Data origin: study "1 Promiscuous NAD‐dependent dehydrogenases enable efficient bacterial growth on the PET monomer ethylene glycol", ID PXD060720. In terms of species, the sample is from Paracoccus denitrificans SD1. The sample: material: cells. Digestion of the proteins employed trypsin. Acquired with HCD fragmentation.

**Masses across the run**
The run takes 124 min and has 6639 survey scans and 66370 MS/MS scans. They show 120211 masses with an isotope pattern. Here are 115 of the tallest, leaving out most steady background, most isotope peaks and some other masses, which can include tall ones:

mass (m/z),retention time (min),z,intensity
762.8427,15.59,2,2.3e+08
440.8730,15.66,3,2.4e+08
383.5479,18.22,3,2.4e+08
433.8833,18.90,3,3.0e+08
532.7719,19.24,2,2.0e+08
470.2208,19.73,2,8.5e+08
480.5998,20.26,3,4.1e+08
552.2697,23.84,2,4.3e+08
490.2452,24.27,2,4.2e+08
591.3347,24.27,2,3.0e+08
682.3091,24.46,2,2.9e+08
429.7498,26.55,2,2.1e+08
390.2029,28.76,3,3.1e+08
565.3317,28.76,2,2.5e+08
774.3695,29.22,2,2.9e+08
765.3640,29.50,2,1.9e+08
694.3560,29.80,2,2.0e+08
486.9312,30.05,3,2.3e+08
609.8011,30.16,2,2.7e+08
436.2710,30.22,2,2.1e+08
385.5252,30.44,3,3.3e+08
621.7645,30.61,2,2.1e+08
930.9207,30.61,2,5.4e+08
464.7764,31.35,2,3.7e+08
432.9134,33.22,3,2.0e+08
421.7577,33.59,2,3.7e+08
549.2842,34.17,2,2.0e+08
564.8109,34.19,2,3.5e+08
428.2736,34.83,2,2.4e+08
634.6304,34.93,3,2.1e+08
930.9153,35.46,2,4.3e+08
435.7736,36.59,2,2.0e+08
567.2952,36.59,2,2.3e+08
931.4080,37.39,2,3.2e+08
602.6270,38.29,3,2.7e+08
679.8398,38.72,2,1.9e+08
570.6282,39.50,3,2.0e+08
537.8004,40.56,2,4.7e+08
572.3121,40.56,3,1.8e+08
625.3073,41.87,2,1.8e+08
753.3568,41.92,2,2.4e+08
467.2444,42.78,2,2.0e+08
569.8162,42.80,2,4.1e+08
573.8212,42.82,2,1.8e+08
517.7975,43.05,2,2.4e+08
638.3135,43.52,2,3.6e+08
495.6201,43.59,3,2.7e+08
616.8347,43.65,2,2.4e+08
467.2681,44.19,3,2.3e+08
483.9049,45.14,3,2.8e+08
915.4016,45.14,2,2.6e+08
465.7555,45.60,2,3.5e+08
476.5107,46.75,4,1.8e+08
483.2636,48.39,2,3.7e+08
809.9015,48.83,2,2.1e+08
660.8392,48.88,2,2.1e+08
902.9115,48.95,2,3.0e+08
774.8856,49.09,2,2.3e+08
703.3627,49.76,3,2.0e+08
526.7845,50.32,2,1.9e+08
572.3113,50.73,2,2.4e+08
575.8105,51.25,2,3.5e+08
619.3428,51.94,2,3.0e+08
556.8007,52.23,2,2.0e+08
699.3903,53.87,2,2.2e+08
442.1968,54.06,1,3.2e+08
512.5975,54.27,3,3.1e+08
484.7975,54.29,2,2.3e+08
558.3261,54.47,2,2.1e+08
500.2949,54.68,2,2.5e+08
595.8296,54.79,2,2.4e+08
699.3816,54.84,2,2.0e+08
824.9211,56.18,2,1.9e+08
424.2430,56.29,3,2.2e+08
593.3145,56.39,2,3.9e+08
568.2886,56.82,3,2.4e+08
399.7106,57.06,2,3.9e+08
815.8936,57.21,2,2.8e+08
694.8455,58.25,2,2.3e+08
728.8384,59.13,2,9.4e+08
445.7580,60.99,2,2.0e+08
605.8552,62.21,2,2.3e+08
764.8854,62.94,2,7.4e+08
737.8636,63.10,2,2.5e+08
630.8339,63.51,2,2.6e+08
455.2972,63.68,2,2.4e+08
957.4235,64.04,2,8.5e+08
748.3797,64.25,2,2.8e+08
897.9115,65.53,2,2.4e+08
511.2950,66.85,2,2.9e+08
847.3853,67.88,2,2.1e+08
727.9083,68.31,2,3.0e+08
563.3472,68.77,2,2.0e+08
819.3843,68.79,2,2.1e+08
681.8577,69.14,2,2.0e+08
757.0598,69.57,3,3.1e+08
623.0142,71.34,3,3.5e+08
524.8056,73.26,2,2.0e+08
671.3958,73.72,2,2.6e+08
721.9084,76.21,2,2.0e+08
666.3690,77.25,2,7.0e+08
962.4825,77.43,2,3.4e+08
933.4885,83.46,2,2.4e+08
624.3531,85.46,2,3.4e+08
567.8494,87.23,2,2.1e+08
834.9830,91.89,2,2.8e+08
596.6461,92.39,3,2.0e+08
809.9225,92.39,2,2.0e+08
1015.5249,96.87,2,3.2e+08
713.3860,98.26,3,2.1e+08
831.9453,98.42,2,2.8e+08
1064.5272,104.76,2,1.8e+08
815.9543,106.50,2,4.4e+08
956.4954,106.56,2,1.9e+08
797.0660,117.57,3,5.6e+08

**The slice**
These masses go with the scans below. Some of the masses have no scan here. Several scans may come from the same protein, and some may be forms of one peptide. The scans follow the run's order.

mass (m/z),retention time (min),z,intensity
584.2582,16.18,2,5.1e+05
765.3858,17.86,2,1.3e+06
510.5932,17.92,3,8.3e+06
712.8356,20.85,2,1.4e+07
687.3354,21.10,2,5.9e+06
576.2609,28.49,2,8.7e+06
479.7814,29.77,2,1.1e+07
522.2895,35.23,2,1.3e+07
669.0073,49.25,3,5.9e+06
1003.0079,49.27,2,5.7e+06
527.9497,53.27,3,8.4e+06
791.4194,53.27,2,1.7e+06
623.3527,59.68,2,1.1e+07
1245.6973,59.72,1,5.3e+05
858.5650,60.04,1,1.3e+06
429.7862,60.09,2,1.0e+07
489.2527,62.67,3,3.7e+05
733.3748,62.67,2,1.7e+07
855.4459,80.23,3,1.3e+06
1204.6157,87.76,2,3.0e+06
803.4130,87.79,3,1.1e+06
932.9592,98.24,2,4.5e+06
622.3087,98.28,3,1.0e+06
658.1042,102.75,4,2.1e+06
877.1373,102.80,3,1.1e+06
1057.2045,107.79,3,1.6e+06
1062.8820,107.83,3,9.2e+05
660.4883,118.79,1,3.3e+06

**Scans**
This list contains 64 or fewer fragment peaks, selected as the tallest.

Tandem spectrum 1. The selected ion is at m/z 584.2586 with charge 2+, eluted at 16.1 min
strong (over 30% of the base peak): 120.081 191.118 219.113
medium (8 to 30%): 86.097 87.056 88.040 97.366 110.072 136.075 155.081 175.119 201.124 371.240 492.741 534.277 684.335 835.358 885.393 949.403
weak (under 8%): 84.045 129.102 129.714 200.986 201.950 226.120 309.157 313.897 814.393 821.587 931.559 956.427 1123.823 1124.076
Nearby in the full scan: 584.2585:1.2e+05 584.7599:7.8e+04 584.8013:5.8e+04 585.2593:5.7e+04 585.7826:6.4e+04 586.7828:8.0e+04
Candidate sequences: {"FANSDDM(ox)PVR": "fairly high, 90%"}
Peak assignments: 87.06 -> imm(N), 88.04 -> imm(D), 120.08 -> imm(F), 175.12 -> y1, 191.12 -> a2, 219.11 -> b2, 371.24 -> y3, 684.34 -> y6-CH4SO, 835.36 -> y7, 949.40 -> y8

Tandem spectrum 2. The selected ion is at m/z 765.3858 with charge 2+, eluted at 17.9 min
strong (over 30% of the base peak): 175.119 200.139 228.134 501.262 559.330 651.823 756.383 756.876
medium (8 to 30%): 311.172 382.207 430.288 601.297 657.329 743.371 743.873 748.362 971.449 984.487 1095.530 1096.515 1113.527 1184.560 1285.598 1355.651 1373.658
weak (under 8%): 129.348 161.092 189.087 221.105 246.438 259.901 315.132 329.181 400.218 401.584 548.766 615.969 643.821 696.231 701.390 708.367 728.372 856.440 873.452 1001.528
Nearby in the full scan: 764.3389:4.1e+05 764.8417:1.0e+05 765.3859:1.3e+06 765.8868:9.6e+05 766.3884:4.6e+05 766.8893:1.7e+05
Candidate sequences: {"NLTAEQQADEVRR": "high, 99%"}
Peak assignments: 175.12 -> y1, 200.14 -> a2, 228.13 -> b2, 311.17 -> b3-H2O, 315.13 -> int. QAD, 329.18 -> b3, 382.21 -> b4-H2O, 400.22 -> b4, 430.29 -> y3, 501.26 -> y8++, 559.33 -> y4, 601.30 -> y10++, 651.82 -> y11++, 657.33 -> b6, 708.37 -> y12++, 728.37 -> y6-NH3, 756.38 -> p-H2O++, 756.88 -> p-NH3++, 873.45 -> y7, 971.45 -> b9, 984.49 -> y8-NH3, 1113.53 -> y9-NH3, 1184.56 -> y10-NH3, 1285.60 -> y11-NH3, 1355.65 -> b12

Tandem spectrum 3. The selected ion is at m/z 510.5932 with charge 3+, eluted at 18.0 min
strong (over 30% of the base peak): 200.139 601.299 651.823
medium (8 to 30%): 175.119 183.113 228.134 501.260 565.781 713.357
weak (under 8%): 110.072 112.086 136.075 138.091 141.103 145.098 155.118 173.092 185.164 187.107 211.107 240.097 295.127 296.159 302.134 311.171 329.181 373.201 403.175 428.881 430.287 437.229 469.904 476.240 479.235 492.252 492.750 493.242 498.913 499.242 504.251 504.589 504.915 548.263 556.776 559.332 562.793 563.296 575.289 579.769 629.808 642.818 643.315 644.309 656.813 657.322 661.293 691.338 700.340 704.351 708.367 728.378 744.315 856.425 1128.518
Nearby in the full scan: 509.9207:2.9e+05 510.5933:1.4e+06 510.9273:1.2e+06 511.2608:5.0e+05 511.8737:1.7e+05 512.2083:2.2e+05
The same neutral mass as scan 2, at another charge and at about the same time. Shared peaks include scan 2's b6, y1, y3, y4, y8++, y10++, y11++ and y12++.
Candidate sequences: {"NLTAEQQADEVRR": "high, 99%"}
Peak assignments: 112.09 -> imm(R-NH3), 145.10 -> int. TA-CO, 173.09 -> int. TA, 175.12 -> y1, 200.14 -> a2, 211.11 -> b2-NH3, 228.13 -> b2, 302.13 -> int. TAE, 311.17 -> b3-H2O, 329.18 -> b3, 373.20 -> y6++, 430.29 -> y3, 437.23 -> y7++, 492.25 -> y8-H2O++, 492.75 -> y8-NH3++, 501.26 -> y8++, 504.59 -> p-H2O+++, 504.92 -> p-NH3+++, 556.78 -> y9-H2O++, 559.33 -> y4, 565.78 -> y9++, 601.30 -> y10++, 642.82 -> y11-H2O++, 643.32 -> y11-NH3++, 651.82 -> y11++, 657.32 -> b6, 708.37 -> y12++, 856.43 -> b8

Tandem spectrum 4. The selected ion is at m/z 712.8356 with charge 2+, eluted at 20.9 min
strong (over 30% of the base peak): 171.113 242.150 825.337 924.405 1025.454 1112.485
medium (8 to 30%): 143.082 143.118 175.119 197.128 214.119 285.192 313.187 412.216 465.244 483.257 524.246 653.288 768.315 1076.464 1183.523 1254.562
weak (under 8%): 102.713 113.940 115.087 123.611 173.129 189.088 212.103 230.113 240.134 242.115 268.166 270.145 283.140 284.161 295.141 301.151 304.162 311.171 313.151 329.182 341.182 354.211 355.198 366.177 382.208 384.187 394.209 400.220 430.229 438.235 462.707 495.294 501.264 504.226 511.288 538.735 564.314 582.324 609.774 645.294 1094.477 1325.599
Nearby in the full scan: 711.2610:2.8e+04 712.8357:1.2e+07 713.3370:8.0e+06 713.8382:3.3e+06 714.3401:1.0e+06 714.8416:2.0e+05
Candidate sequences: {"VAAASTVGDEGYER": "high, 99%"}
Peak assignments: 115.09 -> int. AA-CO, 143.08 -> int. AA, 143.12 -> a2, 171.11 -> b2, 175.12 -> y1, 189.09 -> int. ST, 212.10 -> int. AAS-H2O, 214.12 -> int. AAA, 230.11 -> int. AAS, 242.15 -> b3, 285.19 -> a4, 301.15 -> int. AAAS, 304.16 -> y2, 313.19 -> b4, 382.21 -> b5-H2O, 400.22 -> b5, 462.71 -> y8++, 483.26 -> b6-H2O, 501.26 -> b6, 504.23 -> y9-H2O++, 524.25 -> y4, 582.32 -> b7-H2O, 653.29 -> y5, 768.32 -> y6, 825.34 -> y7, 924.41 -> y8, 1025.45 -> y9, 1094.48 -> y10-H2O, 1112.49 -> y10, 1183.52 -> y11, 1254.56 -> y12, 1325.60 -> y13

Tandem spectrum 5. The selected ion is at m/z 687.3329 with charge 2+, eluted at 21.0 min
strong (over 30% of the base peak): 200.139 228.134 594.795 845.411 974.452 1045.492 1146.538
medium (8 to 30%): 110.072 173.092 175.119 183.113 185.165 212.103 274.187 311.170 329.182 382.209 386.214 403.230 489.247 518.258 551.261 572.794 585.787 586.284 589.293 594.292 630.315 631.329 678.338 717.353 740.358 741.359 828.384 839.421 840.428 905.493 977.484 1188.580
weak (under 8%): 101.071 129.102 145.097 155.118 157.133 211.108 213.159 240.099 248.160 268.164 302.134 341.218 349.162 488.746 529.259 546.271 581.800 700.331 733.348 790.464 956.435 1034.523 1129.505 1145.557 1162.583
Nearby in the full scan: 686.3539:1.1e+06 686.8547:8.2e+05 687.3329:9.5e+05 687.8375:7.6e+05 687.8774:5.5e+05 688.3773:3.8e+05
Relative to scan 2, the neutral mass is about 156.11 Da lighter. Shared peaks include that scan's b2, b3 and y1. Shifted by that mass, divided by the ion's charge: that scan's y3 to 274.19 (y2 here), y4 to 403.23 (y3 here), y7 to 717.35 (y6 here), y12++ to 630.32 (y11++ here).
Candidate sequences: {"NLTAEQQADEVR": "high, 99%"}
Peak assignments: 101.07 -> imm(Q), 145.10 -> int. TA-CO, 173.09 -> int. TA, 175.12 -> y1, 200.14 -> a2, 211.11 -> b2-NH3, 228.13 -> b2, 274.19 -> y2, 302.13 -> int. TAE, 311.17 -> b3-H2O, 329.18 -> b3, 382.21 -> b4-H2O, 403.23 -> y3, 518.26 -> y4, 529.26 -> b5, 589.29 -> y5, 630.32 -> y11++, 678.34 -> p-H2O++, 700.33 -> y6-NH3, 717.35 -> y6, 828.38 -> y7-NH3, 845.41 -> y7, 956.44 -> y8-H2O, 974.45 -> y8, 1045.49 -> y9, 1129.51 -> y10-NH3, 1146.54 -> y10

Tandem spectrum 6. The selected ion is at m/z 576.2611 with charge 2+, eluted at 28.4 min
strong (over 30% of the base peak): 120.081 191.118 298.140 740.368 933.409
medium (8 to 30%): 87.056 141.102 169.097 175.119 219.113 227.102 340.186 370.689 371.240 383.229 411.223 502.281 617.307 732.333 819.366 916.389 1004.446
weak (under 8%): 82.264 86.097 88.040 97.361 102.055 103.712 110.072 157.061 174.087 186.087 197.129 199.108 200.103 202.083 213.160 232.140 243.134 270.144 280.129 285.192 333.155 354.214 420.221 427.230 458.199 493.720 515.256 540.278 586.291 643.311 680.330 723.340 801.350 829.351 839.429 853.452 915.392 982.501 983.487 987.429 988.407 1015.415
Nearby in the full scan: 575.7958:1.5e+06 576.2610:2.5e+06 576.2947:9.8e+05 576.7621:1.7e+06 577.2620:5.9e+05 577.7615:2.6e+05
Against scan 1, this peptide measures about 15.99 Da lighter. Recurring here: scan 1's b2, y1 and y3. Shifted by that mass: scan 1's y7 to 819.37, y8 to 933.41.
Candidate sequences: {"FANSDDMPVR": "high, 99%"}
Peak assignments: 87.06 -> imm(N), 88.04 -> imm(D), 120.08 -> imm(F), 174.09 -> int. NS-CO, 175.12 -> y1, 186.09 -> int. AN, 191.12 -> a2, 197.13 -> int. PV, 202.08 -> int. NS, 219.11 -> b2, 333.16 -> b3, 354.21 -> y3-NH3, 371.24 -> y3, 458.20 -> y8-H2O++, 493.72 -> y9-H2O++, 502.28 -> y4, 617.31 -> y5, 732.33 -> y6, 801.35 -> y7-H2O, 819.37 -> y7, 915.39 -> y8-H2O, 916.39 -> y8-NH3, 933.41 -> y8, 1004.45 -> y9
Probable co-eluting peptide: APELPGAGPEGR [z=2] - 169.10 -> b2, 232.14 -> y2, 298.14 -> b3, 411.22 -> b4, 515.26 -> y5, 586.29 -> y6, 643.31 -> y7, 740.37 -> y8, 853.45 -> y9, 982.50 -> y10

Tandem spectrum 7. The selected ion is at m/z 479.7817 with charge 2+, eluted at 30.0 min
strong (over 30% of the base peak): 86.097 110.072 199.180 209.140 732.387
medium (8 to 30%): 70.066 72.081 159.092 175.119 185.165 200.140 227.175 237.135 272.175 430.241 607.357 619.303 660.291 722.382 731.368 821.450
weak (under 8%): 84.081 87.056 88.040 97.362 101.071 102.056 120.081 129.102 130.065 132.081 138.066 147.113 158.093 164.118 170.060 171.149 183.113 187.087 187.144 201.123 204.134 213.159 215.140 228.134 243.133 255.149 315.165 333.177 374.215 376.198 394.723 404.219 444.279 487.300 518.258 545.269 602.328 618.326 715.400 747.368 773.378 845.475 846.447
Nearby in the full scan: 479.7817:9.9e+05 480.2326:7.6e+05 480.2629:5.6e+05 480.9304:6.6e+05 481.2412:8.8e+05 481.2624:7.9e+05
Candidate sequences: {"LLITNAEGK": "high, 99%"}
Peak assignments: 84.08 -> imm(K-NH3), 86.10 -> imm(L/I), 87.06 -> imm(N), 102.06 -> imm(E), 129.10 -> y1-H2O, 147.11 -> y1, 199.18 -> a2, 204.13 -> y2, 227.18 -> b2, 315.17 -> y3-H2O, 333.18 -> y3, 404.22 -> y4, 518.26 -> y5, 619.30 -> y6, 732.39 -> y7, 845.48 -> y8

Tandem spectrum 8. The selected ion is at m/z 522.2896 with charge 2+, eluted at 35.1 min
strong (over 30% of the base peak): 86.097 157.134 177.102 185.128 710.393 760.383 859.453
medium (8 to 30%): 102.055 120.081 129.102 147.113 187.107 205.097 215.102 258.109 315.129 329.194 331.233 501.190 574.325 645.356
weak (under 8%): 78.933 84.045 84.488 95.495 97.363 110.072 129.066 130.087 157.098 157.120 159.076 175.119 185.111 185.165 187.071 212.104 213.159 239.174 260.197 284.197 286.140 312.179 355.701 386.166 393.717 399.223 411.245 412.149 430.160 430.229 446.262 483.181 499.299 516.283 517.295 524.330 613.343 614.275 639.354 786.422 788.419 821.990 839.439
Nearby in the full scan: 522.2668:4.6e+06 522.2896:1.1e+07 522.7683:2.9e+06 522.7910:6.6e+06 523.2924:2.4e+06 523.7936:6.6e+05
Candidate sequences: {"ALVDAGADAIK": "high, 99%"}
Peak assignments: 86.10 -> imm(L/I), 129.10 -> y1-H2O, 130.09 -> y1-NH3, 147.11 -> y1, 157.13 -> a2, 159.08 -> int. DA-CO, 185.13 -> b2, 185.17 -> int. LV-CO, 187.07 -> int. DA, 187.11 -> int. VD-CO, 213.16 -> int. LV, 215.10 -> int. VD, 260.20 -> y2, 284.20 -> b3, 286.14 -> int. VDA, 315.13 -> int. DAGA, 331.23 -> y3, 399.22 -> b4, 430.23 -> y9++, 446.26 -> y4, 517.30 -> y5, 574.33 -> y6, 645.36 -> y7, 760.38 -> y8, 859.45 -> y9
Probable co-eluting peptide: AGEFDLVHR [z=2] - 129.07 -> b2, 175.12 -> y1, 258.11 -> b3, 312.18 -> y2, 411.25 -> y3, 524.33 -> y4, 639.35 -> y5, 786.42 -> y6

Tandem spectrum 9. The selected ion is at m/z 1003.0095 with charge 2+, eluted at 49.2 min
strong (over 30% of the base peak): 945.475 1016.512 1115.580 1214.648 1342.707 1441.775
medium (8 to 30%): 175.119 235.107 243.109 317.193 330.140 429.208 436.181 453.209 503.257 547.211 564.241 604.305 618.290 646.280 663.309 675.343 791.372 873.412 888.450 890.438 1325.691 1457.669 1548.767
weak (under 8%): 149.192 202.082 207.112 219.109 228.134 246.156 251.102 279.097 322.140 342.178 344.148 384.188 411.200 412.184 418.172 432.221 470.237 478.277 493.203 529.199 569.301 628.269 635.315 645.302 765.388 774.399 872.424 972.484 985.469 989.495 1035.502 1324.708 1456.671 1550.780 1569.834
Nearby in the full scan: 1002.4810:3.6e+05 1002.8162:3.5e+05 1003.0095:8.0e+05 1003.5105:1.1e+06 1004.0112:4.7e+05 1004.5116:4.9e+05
Candidate sequences: {"AYSNQVQVVAGNVATADAAR": "high, 99%"}
Peak assignments: 175.12 -> y1, 202.08 -> int. SN, 207.11 -> a2, 228.13 -> int. QV, 235.11 -> b2, 243.11 -> int. NQ, 246.16 -> y2, 251.10 -> int. YS, 317.19 -> y3, 322.14 -> b3, 330.14 -> int. SNQ, 342.18 -> int. NQV, 418.17 -> b4-H2O, 429.21 -> int. SNQV, 432.22 -> y4, 436.18 -> b4, 470.24 -> int. NQVQ, 493.20 -> int. YSNQ, 503.26 -> y5, 547.21 -> b5-NH3, 564.24 -> b5, 604.31 -> y6, 635.32 -> a6, 645.30 -> b6-H2O, 646.28 -> b6-NH3, 663.31 -> b6, 675.34 -> y7, 791.37 -> b7, 872.42 -> b8-H2O, 873.41 -> b8-NH3, 888.45 -> y9, 890.44 -> b8, 945.48 -> y10, 972.48 -> b9-NH3, 1016.51 -> y11, 1115.58 -> y12, 1214.65 -> y13, 1324.71 -> y14-H2O, 1325.69 -> y14-NH3, 1342.71 -> y14, 1441.78 -> y15, 1569.83 -> y16

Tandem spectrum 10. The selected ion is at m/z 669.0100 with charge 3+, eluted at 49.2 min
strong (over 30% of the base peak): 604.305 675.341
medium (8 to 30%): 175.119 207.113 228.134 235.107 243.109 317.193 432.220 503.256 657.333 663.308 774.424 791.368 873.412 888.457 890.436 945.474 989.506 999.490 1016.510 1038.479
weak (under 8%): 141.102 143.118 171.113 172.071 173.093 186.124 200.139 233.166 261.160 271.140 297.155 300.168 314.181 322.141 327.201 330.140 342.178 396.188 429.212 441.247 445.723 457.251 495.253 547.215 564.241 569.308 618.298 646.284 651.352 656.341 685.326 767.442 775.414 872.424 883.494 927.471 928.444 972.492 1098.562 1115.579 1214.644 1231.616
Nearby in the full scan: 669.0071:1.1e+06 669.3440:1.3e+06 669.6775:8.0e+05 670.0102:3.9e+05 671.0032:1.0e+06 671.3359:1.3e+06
Same neutral mass as scan 9, at another charge and at about the same time. The peaks in common include that scan's y5, y6, y7, y9, y10, y11, y12 and y13.
Candidate sequences: {"AYSNQVQVVAGNVATADAAR": "high, 99%"}
Peak assignments: 143.12 -> int. VA-CO, 171.11 -> int. VA, 172.07 -> int. GN, 173.09 -> int. AT, 175.12 -> y1, 200.14 -> int. QV-CO, 207.11 -> a2, 228.13 -> int. QV, 235.11 -> b2, 243.11 -> int. NQ, 271.14 -> int. GNV, 300.17 -> y3-NH3, 317.19 -> y3, 322.14 -> b3, 327.20 -> int. VQV, 330.14 -> int. SNQ, 342.18 -> int. NQV, 429.21 -> int. SNQV, 432.22 -> y4, 503.26 -> y5, 547.22 -> b5-NH3, 564.24 -> b5, 604.31 -> y6, 646.28 -> b6-NH3, 657.33 -> y7-H2O, 663.31 -> b6, 675.34 -> y7, 791.37 -> b7, 872.42 -> b8-H2O, 873.41 -> b8-NH3, 888.46 -> y9, 890.44 -> b8, 927.47 -> y10-H2O, 928.44 -> y10-NH3, 945.47 -> y10, 989.51 -> b9, 999.49 -> y11-NH3, 1016.51 -> y11, 1098.56 -> y12-NH3, 1115.58 -> y12, 1214.64 -> y13, 1231.62 -> b12

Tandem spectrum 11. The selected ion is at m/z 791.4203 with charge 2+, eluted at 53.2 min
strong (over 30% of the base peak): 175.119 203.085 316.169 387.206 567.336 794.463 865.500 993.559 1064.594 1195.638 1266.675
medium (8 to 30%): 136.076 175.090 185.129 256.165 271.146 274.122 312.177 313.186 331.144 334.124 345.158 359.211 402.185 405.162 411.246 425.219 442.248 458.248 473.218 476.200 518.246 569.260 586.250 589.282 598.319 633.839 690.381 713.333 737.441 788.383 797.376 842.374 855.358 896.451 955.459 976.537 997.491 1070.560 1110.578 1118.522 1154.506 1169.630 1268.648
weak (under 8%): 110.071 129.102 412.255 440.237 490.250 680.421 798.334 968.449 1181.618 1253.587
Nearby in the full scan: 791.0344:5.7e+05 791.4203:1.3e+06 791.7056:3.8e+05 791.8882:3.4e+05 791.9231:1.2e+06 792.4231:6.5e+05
Candidate sequences: {"MAIAMAQAGGIGVVHR": "high, 99%"}
Peak assignments: 110.07 -> imm(H), 175.09 -> a2, 175.12 -> y1, 185.13 -> int. AI, 203.09 -> b2, 256.17 -> int. AIA, 274.12 -> int. AMA, 312.18 -> y2, 316.17 -> b3, 331.14 -> int. MAQ, 359.21 -> a4, 387.21 -> b4, 411.25 -> y3, 490.25 -> a5, 518.25 -> b5, 567.34 -> y5, 589.28 -> b6, 598.32 -> y12++, 633.84 -> y13++, 680.42 -> y6, 690.38 -> y14++, 737.44 -> y7, 788.38 -> b8, 794.46 -> y8, 865.50 -> y9, 976.54 -> y10-NH3, 993.56 -> y10, 997.49 -> b11-H2O, 1064.59 -> y11, 1195.64 -> y12, 1266.68 -> y13
Probable co-eluting peptide: DRADGAPDGIADVYLEGTDQHR [z=3] - 440.24 -> y3, 713.33 -> y6, 798.33 -> b8, 842.37 -> y7, 855.36 -> b9, 955.46 -> y8, 968.45 -> b10, 1118.52 -> y9, 1154.51 -> b12

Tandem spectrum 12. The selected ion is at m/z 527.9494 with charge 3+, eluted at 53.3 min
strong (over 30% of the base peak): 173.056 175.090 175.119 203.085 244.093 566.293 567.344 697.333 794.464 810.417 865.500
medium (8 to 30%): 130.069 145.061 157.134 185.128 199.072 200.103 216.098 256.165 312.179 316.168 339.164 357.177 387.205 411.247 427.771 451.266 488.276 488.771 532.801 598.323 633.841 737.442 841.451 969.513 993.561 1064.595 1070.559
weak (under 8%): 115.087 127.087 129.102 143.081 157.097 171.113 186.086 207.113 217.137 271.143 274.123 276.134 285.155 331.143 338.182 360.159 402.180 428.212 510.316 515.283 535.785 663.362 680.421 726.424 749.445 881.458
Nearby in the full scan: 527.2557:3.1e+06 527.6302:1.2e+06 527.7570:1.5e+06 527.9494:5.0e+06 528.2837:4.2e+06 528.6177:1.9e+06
Same neutral mass as scan 11, at another charge and at about the same time. Shared peaks include scan 11's y6, y7, y8, y9, y10, y11, y12++ and y13++.
Candidate sequences: {"MAIAMAQAGGIGVVHR": "high, 99%"}
Peak assignments: 175.09 -> a2, 175.12 -> y1, 186.09 -> int. AGG, 203.09 -> b2, 256.17 -> int. AIA, 271.14 -> int. AQA, 274.12 -> int. AMA, 285.16 -> int. GGIG, 312.18 -> y2, 316.17 -> b3, 331.14 -> int. MAQ, 387.21 -> b4, 402.18 -> int. AMAQ, 411.25 -> y3, 488.77 -> y10-NH3++, 510.32 -> y4, 532.80 -> y11++, 598.32 -> y12++, 633.84 -> y13++, 680.42 -> y6, 737.44 -> y7, 794.46 -> y8, 865.50 -> y9, 993.56 -> y10, 1064.60 -> y11
Probable co-eluting peptide: DGALMDIYR [z=2] - 173.06 -> b2, 244.09 -> b3, 338.18 -> y2, 357.18 -> b4, 451.27 -> y3, 566.29 -> y4, 697.33 -> y5, 810.42 -> y6, 881.46 -> y7

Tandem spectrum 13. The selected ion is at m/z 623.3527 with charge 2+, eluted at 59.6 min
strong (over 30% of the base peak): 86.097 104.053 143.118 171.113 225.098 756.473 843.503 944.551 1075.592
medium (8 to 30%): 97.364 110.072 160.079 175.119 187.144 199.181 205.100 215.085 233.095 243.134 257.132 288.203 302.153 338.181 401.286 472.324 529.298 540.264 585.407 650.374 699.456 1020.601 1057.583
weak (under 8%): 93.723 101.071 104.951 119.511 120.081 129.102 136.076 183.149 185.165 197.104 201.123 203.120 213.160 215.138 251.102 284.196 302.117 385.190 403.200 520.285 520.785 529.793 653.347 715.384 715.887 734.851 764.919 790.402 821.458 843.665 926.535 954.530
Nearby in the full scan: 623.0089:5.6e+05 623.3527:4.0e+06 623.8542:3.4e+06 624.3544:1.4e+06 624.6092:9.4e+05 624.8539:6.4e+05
Candidate sequences: {"AVMTSGNLAILR": "high, 99%"}
Peak assignments: 86.10 -> imm(L/I), 104.05 -> imm(M), 143.12 -> a2, 171.11 -> b2, 175.12 -> y1, 205.10 -> int. MT-CO, 215.09 -> int. MT-H2O, 233.10 -> int. MT, 288.20 -> y2, 302.15 -> b3, 385.19 -> b4-H2O, 401.29 -> y3, 403.20 -> b4, 472.32 -> y4, 529.30 -> y10-H2O++, 585.41 -> y5, 699.46 -> y6, 756.47 -> y7, 843.50 -> y8, 926.54 -> y9-H2O, 944.55 -> y9, 1057.58 -> y10-H2O, 1075.59 -> y10

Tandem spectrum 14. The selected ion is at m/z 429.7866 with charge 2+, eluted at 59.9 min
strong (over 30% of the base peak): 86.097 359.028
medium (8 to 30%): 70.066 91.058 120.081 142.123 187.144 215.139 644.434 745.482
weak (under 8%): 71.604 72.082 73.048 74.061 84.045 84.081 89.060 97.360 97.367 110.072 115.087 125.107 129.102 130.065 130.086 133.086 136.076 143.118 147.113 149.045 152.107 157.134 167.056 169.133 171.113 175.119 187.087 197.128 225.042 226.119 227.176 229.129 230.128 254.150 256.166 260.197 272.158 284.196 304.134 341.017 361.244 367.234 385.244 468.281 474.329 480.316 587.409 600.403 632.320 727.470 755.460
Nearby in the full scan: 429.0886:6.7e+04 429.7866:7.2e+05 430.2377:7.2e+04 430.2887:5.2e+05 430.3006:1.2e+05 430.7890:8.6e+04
Candidate sequences: {"LTGLLTLK": "high, 99%"}
Peak assignments: 74.06 -> imm(T), 84.08 -> imm(K-NH3), 86.10 -> imm(L/I), 129.10 -> y1-H2O, 130.09 -> y1-NH3, 143.12 -> int. GL-CO, 147.11 -> y1, 171.11 -> int. GL, 187.14 -> a2, 197.13 -> b2-H2O, 215.14 -> b2, 227.18 -> int. LL, 254.15 -> b3-H2O, 260.20 -> y2, 272.16 -> b3, 284.20 -> int. GLL, 361.24 -> y3, 367.23 -> b4-H2O, 385.24 -> b4, 474.33 -> y4, 480.32 -> b5-H2O, 587.41 -> y5, 644.43 -> y6, 727.47 -> y7-H2O, 745.48 -> y7

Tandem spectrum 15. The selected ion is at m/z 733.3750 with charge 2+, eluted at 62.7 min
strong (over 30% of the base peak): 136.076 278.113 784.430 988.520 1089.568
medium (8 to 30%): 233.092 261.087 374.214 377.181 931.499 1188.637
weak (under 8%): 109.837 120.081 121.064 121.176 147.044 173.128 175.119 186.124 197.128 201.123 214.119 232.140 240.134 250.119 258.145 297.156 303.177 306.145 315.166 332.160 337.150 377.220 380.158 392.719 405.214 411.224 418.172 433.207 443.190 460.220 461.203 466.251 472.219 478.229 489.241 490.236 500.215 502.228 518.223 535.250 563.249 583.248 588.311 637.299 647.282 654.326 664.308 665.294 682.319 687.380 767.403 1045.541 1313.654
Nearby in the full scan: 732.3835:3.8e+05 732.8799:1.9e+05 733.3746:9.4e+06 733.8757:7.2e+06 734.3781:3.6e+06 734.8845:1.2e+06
Candidate sequences: {"YNVTGFPVVDAAGR": "high, 99%"}
Peak assignments: 120.08 -> imm(F), 136.08 -> imm(Y), 173.13 -> int. VT-CO, 175.12 -> y1, 186.12 -> int. NV-CO, 197.13 -> int. PV, 201.12 -> int. VT, 214.12 -> int. NV, 232.14 -> y2, 240.13 -> int. VTG-H2O, 250.12 -> a2, 258.15 -> int. VTG, 261.09 -> b2-NH3, 278.11 -> b2, 297.16 -> int. NVT-H2O, 303.18 -> y3, 306.15 -> int. TGF, 315.17 -> int. NVT, 374.21 -> y4, 377.18 -> b3, 392.72 -> y8++, 405.21 -> int. VTGF, 411.22 -> int. PVVD, 460.22 -> b4-H2O, 461.20 -> b4-NH3, 466.25 -> y9++, 472.22 -> y5-NH3, 478.23 -> b4, 489.24 -> y5, 518.22 -> b5-NH3, 535.25 -> b5, 588.31 -> y6, 654.33 -> a6, 664.31 -> b6-H2O, 665.29 -> b6-NH3, 682.32 -> b6, 687.38 -> y7, 767.40 -> y8-NH3, 784.43 -> y8, 931.50 -> y9, 988.52 -> y10, 1089.57 -> y11, 1188.64 -> y12

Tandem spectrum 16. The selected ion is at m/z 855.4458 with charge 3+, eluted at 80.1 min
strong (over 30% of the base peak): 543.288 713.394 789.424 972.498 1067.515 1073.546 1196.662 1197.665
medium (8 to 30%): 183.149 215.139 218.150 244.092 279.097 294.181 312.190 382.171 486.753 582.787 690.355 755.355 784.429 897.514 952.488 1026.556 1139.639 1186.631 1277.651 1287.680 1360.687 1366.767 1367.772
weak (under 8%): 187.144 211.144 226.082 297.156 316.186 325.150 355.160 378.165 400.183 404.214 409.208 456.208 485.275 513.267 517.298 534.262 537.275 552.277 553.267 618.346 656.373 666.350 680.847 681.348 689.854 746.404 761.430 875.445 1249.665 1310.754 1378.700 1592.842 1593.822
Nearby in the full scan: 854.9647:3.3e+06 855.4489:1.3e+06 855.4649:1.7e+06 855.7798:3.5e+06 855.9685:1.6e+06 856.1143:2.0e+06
Candidate sequences: {"RFESGIVYDPITLTPEQTIADAK": "high, 99%"}
Peak assignments: 183.15 -> int. PI-CO, 187.14 -> int. IT-CO, 211.14 -> int. PI, 215.14 -> int. IT, 218.15 -> y2, 279.10 -> int. YD, 294.18 -> int. PIT-H2O, 312.19 -> int. PIT, 316.19 -> int. TLT, 355.16 -> int. PEQ, 378.17 -> int. VYD, 404.21 -> y4, 456.21 -> int. TPEQ, 486.75 -> y9++, 517.30 -> y5, 534.26 -> b9++, 537.28 -> y10++, 582.79 -> b10++, 618.35 -> y6, 680.85 -> b12-H2O++, 681.35 -> b12-H2O++ isotope, 689.85 -> b12++, 690.36 -> b6, 746.40 -> y7, 761.43 -> a7, 789.42 -> b7, 875.45 -> y8, 952.49 -> b8, 972.50 -> y9, 1067.52 -> b9, 1073.55 -> y10, 1186.63 -> y11, 1249.67 -> a11, 1277.65 -> b11, 1287.68 -> y12, 1360.69 -> b12-H2O, 1378.70 -> b12, 1592.84 -> b14
Probable co-eluting peptide: ENVGLGLELAGIPAAER [z=2] - 244.09 -> b2, 400.18 -> b4, 513.27 -> b5, 543.29 -> y5, 656.37 -> y6, 713.39 -> y7, 784.43 -> y8, 897.51 -> y9, 1026.56 -> y10, 1139.64 -> y11, 1196.66 -> y12, 1366.77 -> y14

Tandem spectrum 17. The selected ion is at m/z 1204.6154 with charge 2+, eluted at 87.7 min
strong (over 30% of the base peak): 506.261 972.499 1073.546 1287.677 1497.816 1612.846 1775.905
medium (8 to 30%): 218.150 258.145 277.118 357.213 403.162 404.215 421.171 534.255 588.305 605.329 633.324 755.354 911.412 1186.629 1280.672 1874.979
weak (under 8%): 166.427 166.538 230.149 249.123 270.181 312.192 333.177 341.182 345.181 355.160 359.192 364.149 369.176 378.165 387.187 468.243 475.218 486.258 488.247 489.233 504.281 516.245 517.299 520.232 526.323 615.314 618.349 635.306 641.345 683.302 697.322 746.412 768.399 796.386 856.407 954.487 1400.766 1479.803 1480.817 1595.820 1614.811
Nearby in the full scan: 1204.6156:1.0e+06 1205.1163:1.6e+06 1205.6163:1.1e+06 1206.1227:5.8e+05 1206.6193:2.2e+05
Compared with scan 16, the neutral mass is about 156.10 Da lighter. Shared peaks include scan 16's y2, y4, y5, y6, y9, y10, y11 and y12. Shifted by that mass: scan 16's b6 to 534.26 (b5 here), b7 to 633.32 (b6 here), b8 to 796.39 (b7 here), b9 to 911.41 (b8 here).
Candidate sequences: {"FESGIVYDPITLTPEQTIADAK": "high, 99%"}
Peak assignments: 218.15 -> y2, 249.12 -> a2, 258.15 -> int. SGI, 270.18 -> int. GIV, 277.12 -> b2, 312.19 -> int. PIT, 333.18 -> y3, 355.16 -> int. PEQ, 357.21 -> int. SGIV, 364.15 -> b3, 378.17 -> int. VYD, 387.19 -> y4-NH3, 403.16 -> b4-H2O, 404.22 -> y4, 421.17 -> b4, 475.22 -> int. VYDP, 489.23 -> int. YDPI, 506.26 -> a5, 516.25 -> b5-H2O, 517.30 -> y5, 526.32 -> int. PITLT, 534.26 -> b5, 605.33 -> a6, 615.31 -> b6-H2O, 618.35 -> y6, 633.32 -> b6, 796.39 -> b7, 911.41 -> b8, 954.49 -> y9-H2O, 972.50 -> y9, 1073.55 -> y10, 1186.63 -> y11, 1287.68 -> y12, 1400.77 -> y13, 1479.80 -> y14-H2O, 1480.82 -> y14-H2O isotope, 1497.82 -> y14, 1595.82 -> y15-NH3, 1612.85 -> y15, 1775.91 -> y16, 1874.98 -> y17

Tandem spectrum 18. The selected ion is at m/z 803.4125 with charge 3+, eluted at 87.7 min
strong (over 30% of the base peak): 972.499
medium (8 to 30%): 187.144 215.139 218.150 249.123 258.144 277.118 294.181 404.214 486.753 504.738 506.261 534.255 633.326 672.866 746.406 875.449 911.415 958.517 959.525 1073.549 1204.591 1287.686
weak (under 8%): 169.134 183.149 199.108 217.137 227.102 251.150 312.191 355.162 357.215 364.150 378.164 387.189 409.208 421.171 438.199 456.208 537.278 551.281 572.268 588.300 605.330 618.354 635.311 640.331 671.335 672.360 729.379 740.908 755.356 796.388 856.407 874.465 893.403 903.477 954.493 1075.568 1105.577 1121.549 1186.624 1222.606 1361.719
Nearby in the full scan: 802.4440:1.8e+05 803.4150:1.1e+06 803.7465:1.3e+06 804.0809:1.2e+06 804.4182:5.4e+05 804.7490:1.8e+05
Same neutral mass as scan 17, in a different charge state and at about the same time. Shared peaks include that scan's b7, b8, y2, y4, y9, y10, y11 and y12.
Candidate sequences: {"FESGIVYDPITLTPEQTIADAK": "high, 99%"}
Peak assignments: 187.14 -> int. IT-CO, 199.11 -> int. TP, 215.14 -> int. IT, 218.15 -> y2, 227.10 -> int. PE, 249.12 -> a2, 258.14 -> int. SGI, 277.12 -> b2, 294.18 -> int. PIT-H2O, 312.19 -> int. PIT, 355.16 -> int. PEQ, 357.22 -> int. SGIV, 364.15 -> b3, 378.16 -> int. VYD, 387.19 -> y4-NH3, 404.21 -> y4, 421.17 -> b4, 456.21 -> int. TPEQ, 486.75 -> y9++, 506.26 -> a5, 534.26 -> b5, 537.28 -> y10++, 605.33 -> a6, 633.33 -> b6, 640.33 -> int. PEQTIA, 729.38 -> y7-NH3, 746.41 -> y7, 796.39 -> b7, 875.45 -> y8, 893.40 -> b8-H2O, 911.42 -> b8, 954.49 -> y9-H2O, 972.50 -> y9, 1073.55 -> y10, 1121.55 -> b10, 1186.62 -> y11, 1204.59 -> b11-H2O, 1222.61 -> b11, 1287.69 -> y12

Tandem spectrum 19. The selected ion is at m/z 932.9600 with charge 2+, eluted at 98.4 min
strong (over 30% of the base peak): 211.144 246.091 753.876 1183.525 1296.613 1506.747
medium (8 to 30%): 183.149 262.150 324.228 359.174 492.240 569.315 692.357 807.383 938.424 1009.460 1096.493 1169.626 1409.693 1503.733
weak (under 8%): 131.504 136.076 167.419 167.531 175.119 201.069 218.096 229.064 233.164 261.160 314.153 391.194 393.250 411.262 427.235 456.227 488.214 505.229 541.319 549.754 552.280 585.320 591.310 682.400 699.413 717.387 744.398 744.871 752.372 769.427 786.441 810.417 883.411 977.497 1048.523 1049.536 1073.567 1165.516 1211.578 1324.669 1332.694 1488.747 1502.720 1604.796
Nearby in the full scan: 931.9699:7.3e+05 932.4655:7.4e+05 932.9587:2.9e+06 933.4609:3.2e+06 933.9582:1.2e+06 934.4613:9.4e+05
Candidate sequences: {"MNIPLLSSAMDTVTESR": "high, 99%"}
Peak assignments: 175.12 -> y1, 183.15 -> int. IP-CO, 211.14 -> int. IP, 218.10 -> a2, 229.06 -> b2-NH3, 246.09 -> b2, 262.15 -> y2, 324.23 -> int. IPL, 359.17 -> b3, 391.19 -> y3, 411.26 -> int. PLLS, 456.23 -> b4, 492.24 -> y4, 505.23 -> y9++, 541.32 -> a5, 552.28 -> b5-NH3, 569.32 -> b5, 591.31 -> y5, 682.40 -> b6, 692.36 -> y6, 744.87 -> y14-H2O++, 753.88 -> y14++, 769.43 -> b7, 807.38 -> y7, 810.42 -> y15++, 938.42 -> y8, 1009.46 -> y9, 1096.49 -> y10, 1165.52 -> y11-H2O, 1183.53 -> y11, 1296.61 -> y12, 1409.69 -> y13, 1488.75 -> y14-H2O, 1506.75 -> y14

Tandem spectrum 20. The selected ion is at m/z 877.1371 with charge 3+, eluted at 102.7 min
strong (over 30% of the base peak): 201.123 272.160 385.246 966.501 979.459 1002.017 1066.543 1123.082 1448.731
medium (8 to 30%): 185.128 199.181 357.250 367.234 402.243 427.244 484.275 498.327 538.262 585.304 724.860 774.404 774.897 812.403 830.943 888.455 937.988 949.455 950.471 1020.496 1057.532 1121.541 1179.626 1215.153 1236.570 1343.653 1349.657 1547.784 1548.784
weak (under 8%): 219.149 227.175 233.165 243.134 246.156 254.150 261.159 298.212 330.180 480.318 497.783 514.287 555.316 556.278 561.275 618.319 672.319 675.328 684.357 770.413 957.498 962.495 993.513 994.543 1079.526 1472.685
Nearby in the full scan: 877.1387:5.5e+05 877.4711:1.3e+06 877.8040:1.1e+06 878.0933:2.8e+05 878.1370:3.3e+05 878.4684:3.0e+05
Candidate sequences: {"SLALIEAGVDLVVIDTAHGHSEGVAR": "high, 99%"}
Peak assignments: 185.13 -> int. LA, 199.18 -> int. LI-CO, 201.12 -> b2, 227.18 -> int. LI, 243.13 -> int. IE, 246.16 -> y2, 254.15 -> b3-H2O, 272.16 -> b3, 298.21 -> int. LAL, 357.25 -> a4, 367.23 -> b4-H2O, 385.25 -> b4, 402.24 -> y4, 480.32 -> b5-H2O, 498.33 -> b5, 561.28 -> y11++, 618.32 -> y6, 675.33 -> y13++, 724.86 -> y14++, 774.40 -> y15++, 812.40 -> y8, 830.94 -> y16++, 888.46 -> y17++, 937.99 -> y18++, 949.46 -> y9, 957.50 -> y19-H2O++, 966.50 -> y19++, 993.51 -> y20-NH3++, 1002.02 -> y20++, 1020.50 -> y10, 1057.53 -> y21-H2O++, 1066.54 -> y21++, 1121.54 -> y11, 1123.08 -> y22++, 1179.63 -> y23++, 1215.15 -> y24++, 1236.57 -> y12, 1349.66 -> y13, 1448.73 -> y14, 1547.78 -> y15, 1548.78 -> y15 isotope

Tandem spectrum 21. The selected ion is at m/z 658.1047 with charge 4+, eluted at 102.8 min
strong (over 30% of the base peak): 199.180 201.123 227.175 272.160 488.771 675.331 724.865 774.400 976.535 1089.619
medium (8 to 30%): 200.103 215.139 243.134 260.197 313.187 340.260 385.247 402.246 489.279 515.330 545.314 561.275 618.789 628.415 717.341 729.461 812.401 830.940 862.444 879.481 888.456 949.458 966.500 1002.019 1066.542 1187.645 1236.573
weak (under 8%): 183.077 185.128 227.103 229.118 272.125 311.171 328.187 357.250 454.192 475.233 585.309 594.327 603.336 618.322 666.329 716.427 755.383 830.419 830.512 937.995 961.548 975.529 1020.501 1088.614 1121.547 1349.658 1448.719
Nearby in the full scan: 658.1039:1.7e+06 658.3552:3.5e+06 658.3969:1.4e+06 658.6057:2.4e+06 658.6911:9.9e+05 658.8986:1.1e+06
The same neutral mass as scan 20, at another charge and at about the same time. Shared peaks include that scan's y14++, y15++, y16++, y17++, y18++, y19++, y20++ and y21++.
Candidate sequences: {"SLALIEAGVDLVVIDTAHGHSEGVAR": "high, 99%"}
Peak assignments: 185.13 -> int. LA, 201.12 -> b2, 215.14 -> int. IE-CO, 229.12 -> int. DL, 243.13 -> int. IE, 272.13 -> int. GVD, 272.16 -> b3, 328.19 -> int. VDL, 357.25 -> a4, 385.25 -> b4, 402.25 -> y4, 475.23 -> y9++, 561.28 -> y11++, 618.32 -> y6, 618.79 -> y12++, 666.33 -> y13-H2O++, 675.33 -> y13++, 724.87 -> y14++, 755.38 -> y7, 774.40 -> y15++, 812.40 -> y8, 830.94 -> y16++, 888.46 -> y17++, 938.00 -> y18++, 949.46 -> y9, 966.50 -> y19++, 1002.02 -> y20++, 1020.50 -> y10, 1066.54 -> y21++, 1121.55 -> y11, 1236.57 -> y12, 1349.66 -> y13, 1448.72 -> y14
Probable co-eluting peptide: LILPYLDLDLK [z=2] - 227.18 -> b2, 260.20 -> y2, 340.26 -> b3, 603.34 -> y5, 879.48 -> y7, 976.54 -> y8, 1089.62 -> y9

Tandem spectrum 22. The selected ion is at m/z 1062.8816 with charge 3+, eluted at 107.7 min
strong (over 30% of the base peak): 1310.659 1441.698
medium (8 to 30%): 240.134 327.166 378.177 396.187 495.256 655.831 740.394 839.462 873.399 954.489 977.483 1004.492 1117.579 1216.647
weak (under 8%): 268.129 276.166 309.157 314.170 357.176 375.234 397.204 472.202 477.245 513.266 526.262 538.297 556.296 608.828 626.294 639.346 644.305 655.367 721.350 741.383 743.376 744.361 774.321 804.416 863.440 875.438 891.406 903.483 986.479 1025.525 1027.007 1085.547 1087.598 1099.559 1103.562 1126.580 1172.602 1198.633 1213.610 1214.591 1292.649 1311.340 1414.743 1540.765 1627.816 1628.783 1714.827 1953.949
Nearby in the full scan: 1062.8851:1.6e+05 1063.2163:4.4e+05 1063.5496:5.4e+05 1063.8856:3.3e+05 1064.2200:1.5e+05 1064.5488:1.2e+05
Candidate sequences: {"EALTFDDVLLVP(ox)AASSVMPSTADVTTYVTR picked at isotope +1": "fairly high, 90%"}
Peak assignments: 276.17 -> y2, 314.17 -> b3, 357.18 -> int. PSTA, 375.23 -> y3, 397.20 -> b4-H2O, 472.20 -> int. PSTAD, 513.27 -> y9++, 538.30 -> y4, 639.35 -> y5, 655.83 -> y12++, 721.35 -> y13++, 740.39 -> y6, 774.32 -> b7-H2O, 839.46 -> y7, 873.40 -> b8-H2O, 891.41 -> b8, 954.49 -> y8, 986.48 -> b9-H2O, 1004.49 -> b9, 1025.53 -> y9, 1099.56 -> b10-H2O, 1117.58 -> b10, 1126.58 -> y10, 1198.63 -> b11-H2O, 1213.61 -> y11, 1216.65 -> b11, 1292.65 -> y12-H2O, 1310.66 -> y12, 1441.70 -> y13, 1540.77 -> y14, 1714.83 -> y16

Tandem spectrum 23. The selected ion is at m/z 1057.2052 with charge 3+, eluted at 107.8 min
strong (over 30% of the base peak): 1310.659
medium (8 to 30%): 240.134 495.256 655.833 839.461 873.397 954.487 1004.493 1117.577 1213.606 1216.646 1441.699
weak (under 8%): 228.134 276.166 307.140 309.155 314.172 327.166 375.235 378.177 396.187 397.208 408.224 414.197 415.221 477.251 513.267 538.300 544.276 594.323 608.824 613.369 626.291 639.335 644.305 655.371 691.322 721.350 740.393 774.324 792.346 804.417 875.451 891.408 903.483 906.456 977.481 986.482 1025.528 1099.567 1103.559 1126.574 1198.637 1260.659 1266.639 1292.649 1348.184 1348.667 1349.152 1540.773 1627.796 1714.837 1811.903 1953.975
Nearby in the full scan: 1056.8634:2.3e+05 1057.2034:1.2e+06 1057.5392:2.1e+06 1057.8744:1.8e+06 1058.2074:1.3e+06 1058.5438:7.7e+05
Candidate sequences: {"EALTFDDVLLVPAASSVMPSTADVTTYVTR": "high, 99%"}
Peak assignments: 240.13 -> int. PAA, 276.17 -> y2, 314.17 -> b3, 327.17 -> int. PAAS, 375.24 -> y3, 397.21 -> b4-H2O, 414.20 -> int. PAASS, 415.22 -> b4, 513.27 -> y9++, 538.30 -> y4, 544.28 -> b5-H2O, 655.83 -> y12++, 721.35 -> y13++, 740.39 -> y6, 774.32 -> b7-H2O, 792.35 -> b7, 839.46 -> y7, 873.40 -> b8-H2O, 891.41 -> b8, 954.49 -> y8, 977.48 -> y19++, 986.48 -> b9-H2O, 1004.49 -> b9, 1025.53 -> y9, 1099.57 -> b10-H2O, 1117.58 -> b10, 1126.57 -> y10, 1198.64 -> b11-H2O, 1213.61 -> y11, 1216.65 -> b11, 1292.65 -> y12-H2O, 1310.66 -> y12, 1441.70 -> y13, 1540.77 -> y14, 1627.80 -> y15, 1714.84 -> y16, 1953.98 -> y19

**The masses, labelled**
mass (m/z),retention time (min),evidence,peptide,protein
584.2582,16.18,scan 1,FANSDDM(ox)PVR,guaB
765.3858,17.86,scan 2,NLTAEQQADEVRR,guaB
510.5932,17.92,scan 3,NLTAEQQADEVRR,guaB
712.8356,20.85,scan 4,VAAASTVGDEGYER,guaB
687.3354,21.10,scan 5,NLTAEQQADEVR,guaB
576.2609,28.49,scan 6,FANSDDMPVR,guaB
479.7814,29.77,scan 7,LLITNAEGK,guaB
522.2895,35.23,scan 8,ALVDAGADAIK,guaB
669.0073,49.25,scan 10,AYSNQVQVVAGNVATADAAR,guaB
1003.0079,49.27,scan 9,AYSNQVQVVAGNVATADAAR,guaB
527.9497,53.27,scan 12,MAIAMAQAGGIGVVHR,guaB
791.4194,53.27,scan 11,MAIAMAQAGGIGVVHR,guaB
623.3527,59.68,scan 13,AVMTSGNLAILR,guaB
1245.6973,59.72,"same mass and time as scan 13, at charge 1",AVMTSGNLAILR,guaB
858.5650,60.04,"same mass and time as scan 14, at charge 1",LTGLLTLK,guaB
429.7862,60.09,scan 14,LTGLLTLK,guaB
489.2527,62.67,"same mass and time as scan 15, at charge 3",YNVTGFPVVDAAGR,guaB
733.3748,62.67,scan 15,YNVTGFPVVDAAGR,guaB
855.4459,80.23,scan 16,RFESGIVYDPITLTPEQTIADAK,guaB
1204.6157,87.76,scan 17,FESGIVYDPITLTPEQTIADAK,guaB
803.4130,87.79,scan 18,FESGIVYDPITLTPEQTIADAK,guaB
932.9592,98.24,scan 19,MNIPLLSSAMDTVTESR,guaB
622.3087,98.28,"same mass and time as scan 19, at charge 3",MNIPLLSSAMDTVTESR,guaB
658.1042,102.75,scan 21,SLALIEAGVDLVVIDTAHGHSEGVAR,guaB
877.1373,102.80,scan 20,SLALIEAGVDLVVIDTAHGHSEGVAR,guaB
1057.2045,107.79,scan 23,EALTFDDVLLVPAASSVMPSTADVTTYVTR,guaB
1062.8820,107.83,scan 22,EALTFDDVLLVP(ox)AASSVMPSTADVTTYVTR picked at isotope +1,guaB
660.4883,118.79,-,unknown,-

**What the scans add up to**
- Scans 1, 2, 3, 4, 5, 6, 7, 8, 9, 10, 11, 12, 13, 14, 15, 16, 17, 18, 19, 20, 21, 22 and 23: 16 peptides of Inosine-5'-monophosphate dehydrogenase (guaB, A1AZL0). These scans cover residues 5-34, 38-83, 86-108, 114-127, 139-160, 180-196, 217-256 and 263-293 of its 482 residues.